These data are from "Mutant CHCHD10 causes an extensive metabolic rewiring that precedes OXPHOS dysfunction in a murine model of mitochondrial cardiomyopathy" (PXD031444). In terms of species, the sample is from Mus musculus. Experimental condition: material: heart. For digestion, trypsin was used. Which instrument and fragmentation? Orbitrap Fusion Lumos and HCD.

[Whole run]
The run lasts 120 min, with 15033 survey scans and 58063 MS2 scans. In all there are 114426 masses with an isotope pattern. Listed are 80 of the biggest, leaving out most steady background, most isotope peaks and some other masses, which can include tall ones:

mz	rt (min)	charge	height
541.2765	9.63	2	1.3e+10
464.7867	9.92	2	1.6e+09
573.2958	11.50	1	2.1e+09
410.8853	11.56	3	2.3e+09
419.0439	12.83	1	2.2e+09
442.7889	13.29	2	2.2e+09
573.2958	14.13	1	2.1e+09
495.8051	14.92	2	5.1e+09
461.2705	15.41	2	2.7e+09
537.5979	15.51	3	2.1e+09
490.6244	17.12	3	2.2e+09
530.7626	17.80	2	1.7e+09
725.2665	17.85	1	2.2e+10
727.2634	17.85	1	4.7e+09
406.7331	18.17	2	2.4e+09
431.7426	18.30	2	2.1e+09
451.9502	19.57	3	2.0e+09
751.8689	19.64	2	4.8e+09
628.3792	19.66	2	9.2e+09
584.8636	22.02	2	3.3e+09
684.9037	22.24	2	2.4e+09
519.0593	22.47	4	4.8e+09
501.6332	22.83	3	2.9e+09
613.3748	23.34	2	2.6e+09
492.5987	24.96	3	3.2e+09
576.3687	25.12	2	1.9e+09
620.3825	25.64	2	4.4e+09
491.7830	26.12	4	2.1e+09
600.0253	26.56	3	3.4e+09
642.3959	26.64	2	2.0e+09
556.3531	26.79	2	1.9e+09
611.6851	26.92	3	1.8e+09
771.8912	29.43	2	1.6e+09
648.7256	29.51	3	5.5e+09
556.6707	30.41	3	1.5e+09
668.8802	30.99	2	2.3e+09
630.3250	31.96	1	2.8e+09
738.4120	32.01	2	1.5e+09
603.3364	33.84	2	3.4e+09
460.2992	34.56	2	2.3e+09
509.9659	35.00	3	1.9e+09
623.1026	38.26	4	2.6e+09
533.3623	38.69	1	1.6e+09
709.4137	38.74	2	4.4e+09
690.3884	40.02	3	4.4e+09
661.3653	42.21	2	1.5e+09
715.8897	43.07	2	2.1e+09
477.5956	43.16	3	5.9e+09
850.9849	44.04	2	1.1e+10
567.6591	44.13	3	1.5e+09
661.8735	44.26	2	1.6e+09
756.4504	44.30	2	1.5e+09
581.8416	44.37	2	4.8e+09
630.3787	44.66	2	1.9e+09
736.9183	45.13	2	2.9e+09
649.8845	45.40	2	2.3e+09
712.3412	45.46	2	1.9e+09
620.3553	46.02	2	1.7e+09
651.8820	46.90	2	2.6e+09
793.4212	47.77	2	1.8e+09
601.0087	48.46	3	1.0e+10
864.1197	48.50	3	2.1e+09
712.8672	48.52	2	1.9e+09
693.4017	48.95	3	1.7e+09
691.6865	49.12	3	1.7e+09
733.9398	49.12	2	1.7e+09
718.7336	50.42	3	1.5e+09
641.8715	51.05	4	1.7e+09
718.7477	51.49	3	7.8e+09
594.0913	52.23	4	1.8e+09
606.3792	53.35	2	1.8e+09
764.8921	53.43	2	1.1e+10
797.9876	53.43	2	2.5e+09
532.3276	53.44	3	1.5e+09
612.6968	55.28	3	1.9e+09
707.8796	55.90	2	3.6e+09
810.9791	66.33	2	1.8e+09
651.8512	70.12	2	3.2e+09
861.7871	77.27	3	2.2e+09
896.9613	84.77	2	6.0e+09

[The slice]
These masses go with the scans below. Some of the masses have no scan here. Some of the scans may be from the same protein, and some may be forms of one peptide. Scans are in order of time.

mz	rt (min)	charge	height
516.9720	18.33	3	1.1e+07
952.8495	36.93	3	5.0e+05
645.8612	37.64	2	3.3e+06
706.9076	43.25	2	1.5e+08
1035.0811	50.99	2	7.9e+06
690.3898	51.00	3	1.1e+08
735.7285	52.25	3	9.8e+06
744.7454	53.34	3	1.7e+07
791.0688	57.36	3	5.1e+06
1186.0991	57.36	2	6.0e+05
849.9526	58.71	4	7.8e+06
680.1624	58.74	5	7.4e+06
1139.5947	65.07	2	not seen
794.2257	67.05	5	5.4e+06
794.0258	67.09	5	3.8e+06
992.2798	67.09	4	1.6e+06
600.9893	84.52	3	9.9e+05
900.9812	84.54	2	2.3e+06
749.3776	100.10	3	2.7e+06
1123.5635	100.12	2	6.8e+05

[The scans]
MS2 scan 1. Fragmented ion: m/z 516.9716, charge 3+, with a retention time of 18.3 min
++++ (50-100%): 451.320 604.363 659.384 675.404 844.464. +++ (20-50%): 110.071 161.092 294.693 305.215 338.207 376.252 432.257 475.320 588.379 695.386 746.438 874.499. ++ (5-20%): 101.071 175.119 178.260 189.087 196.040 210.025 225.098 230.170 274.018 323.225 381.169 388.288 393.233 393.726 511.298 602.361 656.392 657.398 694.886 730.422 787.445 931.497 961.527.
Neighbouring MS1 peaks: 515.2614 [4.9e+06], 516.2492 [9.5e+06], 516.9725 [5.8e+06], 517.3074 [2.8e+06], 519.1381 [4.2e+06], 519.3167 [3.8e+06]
Rank 1: [TMTpro]-AVEAAQSHK[TMTpro] [confident]
From: Alanine aminotransferase 2 (Gpt2, Q8BGT5)
Fragment assignments:
mz,ion
675.40,b4
451.32,y1
604.36,b3
746.44,b5
294.69,y2(2+)
588.38,y2
110.07,Imm-H
475.32,b2
338.21,y3(2+)
305.22,whole tag
874.50,b6
376.25,b1
101.07,Imm-Q
961.53,b7
657.40,y3-H2O
511.30,precursor-NH3(3+)
393.23,y4-H2O(2+)
393.73,y4-NH3(2+)
225.10,internal-SH

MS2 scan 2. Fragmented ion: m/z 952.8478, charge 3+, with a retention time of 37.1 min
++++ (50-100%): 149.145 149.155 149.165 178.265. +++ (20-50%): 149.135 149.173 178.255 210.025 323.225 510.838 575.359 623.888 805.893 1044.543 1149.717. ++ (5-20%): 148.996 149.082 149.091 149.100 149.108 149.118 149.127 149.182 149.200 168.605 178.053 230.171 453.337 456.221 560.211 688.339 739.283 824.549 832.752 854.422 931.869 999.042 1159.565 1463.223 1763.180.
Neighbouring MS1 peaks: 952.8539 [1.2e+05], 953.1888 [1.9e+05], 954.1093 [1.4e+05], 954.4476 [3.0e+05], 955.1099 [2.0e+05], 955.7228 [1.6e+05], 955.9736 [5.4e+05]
Rank 1: [TMTpro]-SK[TMTpro]PVEPPPEQN[Deamidated]GSIVSQPNSR [fairly confident]
From: Synaptosomal-associated protein 29 (Snap29, Q9ERB0)
Fragment assignments:
mz,ion
805.89,y15(2+)
623.89,b6(2+)
1044.54,y10
575.36,b5(2+)
510.84,b4(2+)
1149.72,b5
1159.57,y11
824.55,b2
456.22,y4-NH3
854.42,y16(2+)
688.34,y6

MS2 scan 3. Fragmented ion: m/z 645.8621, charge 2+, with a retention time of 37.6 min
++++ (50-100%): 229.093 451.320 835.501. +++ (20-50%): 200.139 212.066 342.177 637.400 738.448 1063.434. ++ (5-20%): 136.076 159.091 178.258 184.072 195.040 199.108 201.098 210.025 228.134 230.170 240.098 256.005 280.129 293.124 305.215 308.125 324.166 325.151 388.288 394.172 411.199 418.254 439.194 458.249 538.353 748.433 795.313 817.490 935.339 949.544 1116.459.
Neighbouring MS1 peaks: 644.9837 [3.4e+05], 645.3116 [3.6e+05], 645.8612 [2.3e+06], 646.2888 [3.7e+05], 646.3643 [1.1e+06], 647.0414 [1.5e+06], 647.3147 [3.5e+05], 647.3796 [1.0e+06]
Rank 1: NNLNPTWK[TMTpro] [confident]
From: Copine-1 (Cpne1, Q8C166)
Fragment assignments:
mz,ion
835.50,y4
229.09,b2
451.32,y1
637.40,y2
342.18,b3
738.45,y3
200.14,internal-NL-CO
212.07,b2-NH3
325.15,b3-NH3
949.54,y5
418.25,y4(2+)
228.13,internal-NL
305.22,whole tag
817.49,y4-H2O
439.19,b4-NH3
201.10,a2
159.09,Imm-W
199.11,internal-PT
324.17,b3-H2O

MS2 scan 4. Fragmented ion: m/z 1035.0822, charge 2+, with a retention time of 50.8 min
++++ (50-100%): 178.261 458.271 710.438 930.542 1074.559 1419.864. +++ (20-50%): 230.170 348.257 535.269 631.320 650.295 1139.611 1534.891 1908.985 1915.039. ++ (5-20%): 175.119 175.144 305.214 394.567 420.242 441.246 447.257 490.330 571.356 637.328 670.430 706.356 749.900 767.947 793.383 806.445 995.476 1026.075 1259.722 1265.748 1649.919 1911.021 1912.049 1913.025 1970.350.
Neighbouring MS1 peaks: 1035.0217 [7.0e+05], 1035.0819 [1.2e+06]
Rank 1: [TMTpro]-DDN[Deamidated]GK[TMTpro]PYVLPSVR [confident]
From: Aspartate aminotransferase, mitochondrial (Got2, P05202)
Fragment assignments:
mz,ion
1419.86,y10
930.54,y8
710.44,y10(2+)
458.27,y4
650.30,b3
1534.89,y11
535.27,b2
1139.61,b5
767.95,y11(2+)
175.12,y1
1649.92,y12
806.45,b9(2+)
305.21,whole tag
571.36,y5
441.25,y4-NH3
420.24,b1
749.90,b8(2+)
1026.08,precursor-H2O(2+)
670.43,y6
490.33,internal-GK[TMTpro]

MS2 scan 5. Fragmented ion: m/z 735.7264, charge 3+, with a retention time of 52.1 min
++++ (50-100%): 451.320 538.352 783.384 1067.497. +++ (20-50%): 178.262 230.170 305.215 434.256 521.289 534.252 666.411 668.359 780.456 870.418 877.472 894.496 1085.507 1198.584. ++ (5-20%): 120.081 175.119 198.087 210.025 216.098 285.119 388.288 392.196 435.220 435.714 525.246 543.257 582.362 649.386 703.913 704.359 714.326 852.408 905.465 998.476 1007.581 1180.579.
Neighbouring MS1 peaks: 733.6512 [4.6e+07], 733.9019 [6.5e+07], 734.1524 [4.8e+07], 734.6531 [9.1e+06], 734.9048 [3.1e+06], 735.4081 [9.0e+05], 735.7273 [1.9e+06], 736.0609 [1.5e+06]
Rank 1: [TMTpro]-ESFDSQSLINNQSK[TMTpro] [confident]
From: Sorbin and SH3 domain containing 2 (Sorbs2, D3Z0N2)
Fragment assignments:
mz,ion
538.35,y2
783.38,b4
451.32,y1
1067.50,b7-H2O
1085.51,b7
870.42,b5
668.36,b3
434.26,b1
894.50,y5
521.29,b2
666.41,y3
780.46,y4
877.47,y5-NH3
1198.58,b8
305.22,whole tag
998.48,b6
649.39,y3-NH3
198.09,internal-SQ-H2O
216.10,internal-SQ
1180.58,b8-H2O
1007.58,y6
120.08,Imm-F
852.41,b5-H2O

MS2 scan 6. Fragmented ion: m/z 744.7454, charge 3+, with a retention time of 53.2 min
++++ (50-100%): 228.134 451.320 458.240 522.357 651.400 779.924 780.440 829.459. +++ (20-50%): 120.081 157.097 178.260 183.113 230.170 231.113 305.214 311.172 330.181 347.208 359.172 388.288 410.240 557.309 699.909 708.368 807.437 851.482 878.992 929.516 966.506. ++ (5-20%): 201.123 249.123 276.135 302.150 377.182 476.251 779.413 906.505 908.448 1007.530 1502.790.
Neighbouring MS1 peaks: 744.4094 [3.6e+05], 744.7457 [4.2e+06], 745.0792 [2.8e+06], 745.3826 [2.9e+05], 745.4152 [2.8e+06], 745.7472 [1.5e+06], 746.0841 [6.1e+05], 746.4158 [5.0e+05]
Rank 1: VGAFTVVC[Carbamidomethyl]K[TMTpro]DAEEAK[TMTpro] [confident]
From: Aspartate aminotransferase, mitochondrial (Got2, P05202)
Fragment assignments:
mz,ion
779.92,y8(2+)
829.46,y9(2+)
451.32,y1
780.44,y4
651.40,y3
522.36,y2
228.13,b3
458.24,b5-H2O
120.08,Imm-F
851.48,y5
878.99,y10(2+)
966.51,y6
157.10,b2
807.44,internal-VC[Carbamidomethyl]K[TMTpro]D
708.37,internal-C[Carbamidomethyl]K[TMTpro]D
699.91,y7(2+)
929.52,y11(2+)
557.31,b6-H2O
305.21,whole tag
231.11,internal-FT-H2O
183.11,internal-TV-H2O
476.25,b5
377.18,internal-GAFT
201.12,internal-TV
249.12,internal-FT
276.14,internal-GAF

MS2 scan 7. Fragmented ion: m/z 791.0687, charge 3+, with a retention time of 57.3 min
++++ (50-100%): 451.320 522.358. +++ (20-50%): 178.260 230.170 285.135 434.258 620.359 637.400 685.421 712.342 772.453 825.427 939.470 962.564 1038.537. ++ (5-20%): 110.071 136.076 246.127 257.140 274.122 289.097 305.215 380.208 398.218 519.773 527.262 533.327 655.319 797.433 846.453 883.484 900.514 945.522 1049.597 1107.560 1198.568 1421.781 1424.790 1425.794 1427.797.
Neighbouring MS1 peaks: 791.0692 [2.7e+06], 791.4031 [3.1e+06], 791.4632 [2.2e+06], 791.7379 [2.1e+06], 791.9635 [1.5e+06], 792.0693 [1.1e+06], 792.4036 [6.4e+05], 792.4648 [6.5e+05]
Rank 1: HFIEQGINVC[Carbamidomethyl]LC[Carbamidomethyl]QSYAK[TMTpro] [confident]
From: Aspartate aminotransferase, mitochondrial (Got2, P05202)
Fragment assignments:
mz,ion
522.36,y2
451.32,y1
685.42,y3
772.45,y4
939.47,b8
825.43,b7
1038.54,b9
712.34,b6
285.14,b2
655.32,b5
289.10,internal-C[Carbamidomethyl]Q
246.13,internal-C[Carbamidomethyl]L-CO
380.21,b3-H2O
1198.57,b10
136.08,Imm-Y
527.26,b4
274.12,internal-C[Carbamidomethyl]L
257.14,a2
519.77,b9(2+)
110.07,Imm-H
398.22,b3
305.22,whole tag
883.48,y5-NH3
797.43,a7
900.51,y5

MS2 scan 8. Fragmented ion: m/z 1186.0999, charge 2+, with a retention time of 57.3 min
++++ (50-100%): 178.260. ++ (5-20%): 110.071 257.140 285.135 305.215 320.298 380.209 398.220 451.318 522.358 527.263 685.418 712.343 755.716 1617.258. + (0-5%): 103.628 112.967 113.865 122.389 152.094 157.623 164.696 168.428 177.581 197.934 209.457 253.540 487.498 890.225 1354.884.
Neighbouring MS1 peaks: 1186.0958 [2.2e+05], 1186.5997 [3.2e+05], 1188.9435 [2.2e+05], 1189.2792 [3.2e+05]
Same neutral mass as scan 7, in a different charge state and at about the same time. Shared peaks include scan 7's b2, b3, b4, b6, y1, y2 and y3.
Rank 1: HFIEQGINVC[Carbamidomethyl]LC[Carbamidomethyl]QSYAK[TMTpro] [fairly confident]
From: Aspartate aminotransferase, mitochondrial (Got2, P05202)
Fragment assignments:
mz,ion
380.21,b3-H2O
285.14,b2
527.26,b4
398.22,b3
257.14,a2
712.34,b6
451.32,y1
110.07,Imm-H
522.36,y2
685.42,y3
305.22,whole tag

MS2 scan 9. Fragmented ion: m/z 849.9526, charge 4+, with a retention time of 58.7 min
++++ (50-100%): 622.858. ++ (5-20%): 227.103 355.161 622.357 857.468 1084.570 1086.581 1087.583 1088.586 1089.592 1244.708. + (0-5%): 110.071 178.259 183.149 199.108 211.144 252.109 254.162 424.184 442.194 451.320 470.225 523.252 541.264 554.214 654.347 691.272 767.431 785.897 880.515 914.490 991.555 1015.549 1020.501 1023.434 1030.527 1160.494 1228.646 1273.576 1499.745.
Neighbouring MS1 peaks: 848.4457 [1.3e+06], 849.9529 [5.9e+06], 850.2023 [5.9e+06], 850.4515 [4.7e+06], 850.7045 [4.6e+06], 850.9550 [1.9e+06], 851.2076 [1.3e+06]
Rank 1: IPEQSVLLLHAC[Carbamidomethyl]AHNPTGVDPRPEQWK[TMTpro] [fairly confident]
From: Aspartate aminotransferase, mitochondrial (Got2, P05202)
Fragment assignments:
mz,ion
622.86,y7(2+)
355.16,internal-PEQ
1244.71,y7
227.10,internal-PE
857.47,y12(2+)
991.56,y5
199.11,internal-PT
470.23,internal-PTGVD
110.07,Imm-H
254.16,internal-PR
767.43,b7
654.35,b6
914.49,y13(2+)
451.32,y1
183.15,a2
442.19,internal-PEQS
252.11,internal-HN
211.14,b2
880.52,b8
541.26,internal-PEQSV

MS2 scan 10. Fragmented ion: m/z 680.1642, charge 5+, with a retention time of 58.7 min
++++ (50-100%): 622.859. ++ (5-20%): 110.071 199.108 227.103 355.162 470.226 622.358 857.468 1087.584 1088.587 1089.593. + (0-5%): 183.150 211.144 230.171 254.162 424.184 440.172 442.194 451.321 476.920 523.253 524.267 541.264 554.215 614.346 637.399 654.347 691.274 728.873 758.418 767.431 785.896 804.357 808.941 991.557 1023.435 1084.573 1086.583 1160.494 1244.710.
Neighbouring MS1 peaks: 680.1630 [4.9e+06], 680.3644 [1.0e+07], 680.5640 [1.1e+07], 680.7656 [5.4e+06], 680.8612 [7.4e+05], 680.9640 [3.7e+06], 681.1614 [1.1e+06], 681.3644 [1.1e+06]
The same neutral mass as scan 9, at another charge and at about the same time. Recurring here: scan 9's b2, b6, b7, y1, y5, y7, y7(2+) and y12(2+).
Rank 1: IPEQSVLLLHAC[Carbamidomethyl]AHNPTGVDPRPEQWK[TMTpro] [fairly confident]
From: Aspartate aminotransferase, mitochondrial (Got2, P05202)
Fragment assignments:
mz,ion
622.86,y7(2+)
110.07,Imm-H
857.47,y12(2+)
199.11,internal-PT
227.10,internal-PE
355.16,internal-PEQ
470.23,internal-PTGVD
758.42,y10(2+)
451.32,y1
654.35,b6
991.56,y5
808.94,y11(2+)
767.43,b7
254.16,internal-PR
1244.71,y7
442.19,internal-PEQS
183.15,a2
541.26,internal-PEQSV
614.35,y7-NH3(2+)
637.40,y2
440.17,internal-HAC[Carbamidomethyl]A
211.14,b2

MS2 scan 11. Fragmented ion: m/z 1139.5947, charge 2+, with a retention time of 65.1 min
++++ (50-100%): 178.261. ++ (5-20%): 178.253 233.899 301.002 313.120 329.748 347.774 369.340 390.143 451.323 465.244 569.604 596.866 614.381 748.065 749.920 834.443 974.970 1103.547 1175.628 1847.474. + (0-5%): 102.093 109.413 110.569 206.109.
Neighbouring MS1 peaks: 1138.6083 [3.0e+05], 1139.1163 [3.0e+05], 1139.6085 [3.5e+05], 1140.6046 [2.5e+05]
Rank 1: [TMTpro]-C[Carbamidomethyl]QLQLLDSGESEYK[TMTpro] [fairly confident]
From: Protein mono-ADP-ribosyltransferase PARP3 (Parp3, Q3ULW8)
Fragment assignments:
mz,ion
1103.55,y7
834.44,b4
1175.63,b7
465.24,b1
451.32,y1
614.38,y2

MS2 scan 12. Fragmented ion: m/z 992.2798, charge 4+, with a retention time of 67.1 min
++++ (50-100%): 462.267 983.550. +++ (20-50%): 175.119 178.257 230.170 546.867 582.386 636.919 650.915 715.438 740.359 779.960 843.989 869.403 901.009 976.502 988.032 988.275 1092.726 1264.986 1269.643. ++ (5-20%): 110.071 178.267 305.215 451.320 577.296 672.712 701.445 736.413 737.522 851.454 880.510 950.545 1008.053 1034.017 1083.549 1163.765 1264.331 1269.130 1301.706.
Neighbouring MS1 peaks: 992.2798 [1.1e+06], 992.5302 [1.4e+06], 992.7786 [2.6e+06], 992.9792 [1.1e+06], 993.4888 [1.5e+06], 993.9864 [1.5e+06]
Rank 1: [TMTpro]-K[TMTpro]LLEAHEEQNVDSYTEAVK[TMTpro]EYDSISR [confident]
From: Alpha-soluble NSF attachment protein (Napa, Q9DB05)
Fragment assignments:
mz,ion
462.27,y4
582.39,b5(2+)
715.44,b7(2+)
546.87,b4(2+)
901.01,b10(2+)
976.50,y14(2+)
650.92,b6(2+)
779.96,b8(2+)
175.12,y1
988.28,precursor-NH3(4+) M+1
1092.73,b4
869.40,y7
988.03,precursor-NH3(4+)
843.99,b9(2+)
740.36,y6
1008.05,b12(2+)
736.41,y10(2+)
950.55,b11(2+)
1301.71,y8
1163.77,b5
1034.02,y15(2+)
110.07,Imm-H
305.22,whole tag
851.45,y12(2+)
1083.55,y16(2+)
1269.13,y19(2+)
577.30,y5
737.52,b1

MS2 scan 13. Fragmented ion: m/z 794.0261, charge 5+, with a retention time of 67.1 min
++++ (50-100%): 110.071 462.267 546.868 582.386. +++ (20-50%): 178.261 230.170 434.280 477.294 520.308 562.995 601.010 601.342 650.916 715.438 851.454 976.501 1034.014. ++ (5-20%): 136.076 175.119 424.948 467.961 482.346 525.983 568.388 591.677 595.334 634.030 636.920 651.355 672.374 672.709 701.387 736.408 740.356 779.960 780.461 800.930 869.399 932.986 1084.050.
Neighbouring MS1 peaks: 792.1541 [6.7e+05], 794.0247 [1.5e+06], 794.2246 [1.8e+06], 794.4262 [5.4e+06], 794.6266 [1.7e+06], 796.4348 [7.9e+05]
The same neutral mass as scan 12, in a different charge state and at about the same time. Shared peaks include that scan's y1, y4, y6, y7, y10(2+), y12(2+), y14(2+) and y15(2+).
Rank 1: [TMTpro]-K[TMTpro]LLEAHEEQNVDSYTEAVK[TMTpro]EYDSISR [confident]
From: Alpha-soluble NSF attachment protein (Napa, Q9DB05)
Fragment assignments:
mz,ion
582.39,b5(2+)
546.87,b4(2+)
462.27,y4
110.07,Imm-H
477.29,b7(3+)
520.31,b8(3+)
601.34,b10(3+) M+1
563.00,b9(3+)
601.01,b10(3+)
650.92,b6(2+)
1034.01,y15(2+)
434.28,b6(3+)
976.50,y14(2+)
715.44,b7(2+)
851.45,y12(2+)
736.41,y10(2+)
800.93,y11(2+)
482.35,b3(2+)
780.46,b8(2+) M+1
672.71,b12(3+) M+1
869.40,y7
740.36,y6
175.12,y1
779.96,b8(2+)
136.08,Imm-Y
701.39,b13(3+)
651.36,y8(2+)
672.37,b12(3+)
634.03,b11(3+)
932.99,y13(2+)

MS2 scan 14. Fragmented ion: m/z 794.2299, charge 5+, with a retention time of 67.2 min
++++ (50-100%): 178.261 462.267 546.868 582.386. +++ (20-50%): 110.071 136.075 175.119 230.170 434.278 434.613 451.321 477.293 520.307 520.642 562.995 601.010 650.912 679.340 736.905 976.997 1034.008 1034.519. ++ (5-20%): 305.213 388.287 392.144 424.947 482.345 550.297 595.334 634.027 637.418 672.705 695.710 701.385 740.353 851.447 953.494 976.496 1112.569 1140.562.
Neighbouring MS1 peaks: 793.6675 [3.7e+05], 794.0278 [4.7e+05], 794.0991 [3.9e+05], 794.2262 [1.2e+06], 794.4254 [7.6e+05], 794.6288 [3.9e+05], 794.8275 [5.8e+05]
Rank 1: [TMTpro]-K[TMTpro]LLEAHEEQNVDSYTEAVK[TMTpro]EYDSISR with an M+1 precursor [fairly confident]
From: Alpha-soluble NSF attachment protein (Napa, Q9DB05)
Fragment assignments:
mz,ion
582.39,b5(2+)
462.27,y4
546.87,b4(2+)
110.07,Imm-H
477.29,b7(3+)
601.01,b10(3+)
520.64,b8(3+) M+1
563.00,b9(3+)
520.31,b8(3+)
977.00,y14(2+) M+1
175.12,y1
650.91,b6(2+)
136.08,Imm-Y
434.61,b6(3+) M+1
434.28,b6(3+)
1034.01,y15(2+)
976.50,y14(2+)
701.39,b13(3+)
851.45,y12(2+)
634.03,b11(3+)
482.35,b3(2+)
305.21,whole tag
740.35,y6
1140.56,y17(2+)

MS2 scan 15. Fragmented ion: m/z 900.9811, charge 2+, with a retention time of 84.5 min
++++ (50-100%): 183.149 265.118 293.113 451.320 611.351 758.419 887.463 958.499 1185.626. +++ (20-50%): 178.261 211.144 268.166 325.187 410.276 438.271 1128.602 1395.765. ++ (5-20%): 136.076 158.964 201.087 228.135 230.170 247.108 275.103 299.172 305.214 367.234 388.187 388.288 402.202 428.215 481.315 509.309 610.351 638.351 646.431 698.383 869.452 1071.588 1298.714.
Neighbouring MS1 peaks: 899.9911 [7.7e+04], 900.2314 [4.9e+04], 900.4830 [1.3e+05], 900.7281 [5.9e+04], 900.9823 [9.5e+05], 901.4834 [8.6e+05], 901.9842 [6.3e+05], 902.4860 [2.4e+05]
Rank 1: EYLPIGGLAEFC[Carbamidomethyl]K[TMTpro] [confident]
From: Aspartate aminotransferase, mitochondrial (Got2, P05202)
Fragment assignments:
mz,ion
183.15,internal-LP-CO
758.42,y3
611.35,y2
265.12,a2
958.50,y5
1185.63,y8
887.46,y4
293.11,b2
451.32,y1
325.19,internal-PIGG
211.14,internal-LP
1128.60,y7
268.17,internal-PIG
1395.77,y10
438.27,internal-PIGGL
1071.59,y6
509.31,internal-PIGGLA
228.14,internal-IGG
275.10,b2-H2O
1298.71,y9
698.38,y10(2+)
305.21,whole tag
869.45,y4-H2O
299.17,internal-GGLA
388.19,b3-H2O
136.08,Imm-Y
201.09,internal-AE

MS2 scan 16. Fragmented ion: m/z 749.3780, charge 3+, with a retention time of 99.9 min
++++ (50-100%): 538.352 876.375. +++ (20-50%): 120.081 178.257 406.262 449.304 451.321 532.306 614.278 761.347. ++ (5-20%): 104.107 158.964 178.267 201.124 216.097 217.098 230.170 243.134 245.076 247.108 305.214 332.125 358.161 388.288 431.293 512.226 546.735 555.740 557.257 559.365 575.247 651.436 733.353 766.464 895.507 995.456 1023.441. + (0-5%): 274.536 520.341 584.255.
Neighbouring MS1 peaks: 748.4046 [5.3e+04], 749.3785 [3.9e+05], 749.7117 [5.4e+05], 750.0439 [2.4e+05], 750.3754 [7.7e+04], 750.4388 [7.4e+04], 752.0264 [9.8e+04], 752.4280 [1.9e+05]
Rank 1: [TMTpro]-TC[Trioxidation]GFDFSGALEDISK[TMTpro] [fairly confident]
From: Aspartate aminotransferase, mitochondrial (Got2, P05202)
Fragment assignments:
mz,ion
538.35,y2
876.38,b5
120.08,Imm-F
451.32,y1
406.26,b1
614.28,b3
761.35,b4
651.44,y3
766.46,y4
557.26,b2
358.16,internal-LED
895.51,y5
733.35,a4
243.13,internal-LE
305.21,whole tag
201.12,internal-IS
245.08,internal-ED
216.10,internal-SGA
1023.44,b6
520.34,y2-H2O

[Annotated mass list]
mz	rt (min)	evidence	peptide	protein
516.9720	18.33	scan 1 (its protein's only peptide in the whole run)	[TMTpro]-AVEAAQSHK[TMTpro]	Gpt2 (rests on one peptide)
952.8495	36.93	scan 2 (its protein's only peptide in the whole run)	[TMTpro]-SK[TMTpro]PVEPPPEQN[Deamidated]GSIVSQPNSR	Snap29 (rests on one peptide)
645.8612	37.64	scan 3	NNLNPTWK[TMTpro]	Cpne1
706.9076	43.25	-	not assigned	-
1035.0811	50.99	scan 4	[TMTpro]-DDN[Deamidated]GK[TMTpro]PYVLPSVR	Got2
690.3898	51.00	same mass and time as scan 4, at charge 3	[TMTpro]-DDN[Deamidated]GK[TMTpro]PYVLPSVR	Got2
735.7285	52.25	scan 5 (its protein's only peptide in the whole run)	[TMTpro]-ESFDSQSLINNQSK[TMTpro]	Sorbs2 (rests on one peptide)
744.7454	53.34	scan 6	VGAFTVVC[Carbamidomethyl]K[TMTpro]DAEEAK[TMTpro]	Got2
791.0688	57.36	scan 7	HFIEQGINVC[Carbamidomethyl]LC[Carbamidomethyl]QSYAK[TMTpro]	Got2
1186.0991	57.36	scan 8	HFIEQGINVC[Carbamidomethyl]LC[Carbamidomethyl]QSYAK[TMTpro]	Got2
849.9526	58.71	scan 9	IPEQSVLLLHAC[Carbamidomethyl]AHNPTGVDPRPEQWK[TMTpro]	Got2
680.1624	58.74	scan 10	IPEQSVLLLHAC[Carbamidomethyl]AHNPTGVDPRPEQWK[TMTpro]	Got2
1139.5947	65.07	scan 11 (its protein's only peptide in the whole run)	[TMTpro]-C[Carbamidomethyl]QLQLLDSGESEYK[TMTpro]	Parp3 (rests on one peptide)
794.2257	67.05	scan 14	[TMTpro]-K[TMTpro]LLEAHEEQNVDSYTEAVK[TMTpro]EYDSISR with an M+1 precursor	Napa
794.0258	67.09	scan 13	[TMTpro]-K[TMTpro]LLEAHEEQNVDSYTEAVK[TMTpro]EYDSISR	Napa
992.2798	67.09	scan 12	[TMTpro]-K[TMTpro]LLEAHEEQNVDSYTEAVK[TMTpro]EYDSISR	Napa
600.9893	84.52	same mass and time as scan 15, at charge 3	EYLPIGGLAEFC[Carbamidomethyl]K[TMTpro]	Got2
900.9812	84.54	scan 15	EYLPIGGLAEFC[Carbamidomethyl]K[TMTpro]	Got2
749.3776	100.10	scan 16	[TMTpro]-TC[Trioxidation]GFDFSGALEDISK[TMTpro]	Got2
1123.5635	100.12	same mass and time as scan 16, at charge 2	[TMTpro]-TC[Trioxidation]GFDFSGALEDISK[TMTpro]	Got2

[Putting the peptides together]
- Scans 4, 6, 7, 8, 9, 10, 15 and 16: 6 peptides of Aspartate aminotransferase, mitochondrial (Got2, P05202). These scans cover residues 69-81, 95-107, 186-227, 263-279 and 288-302 of its 430 residues.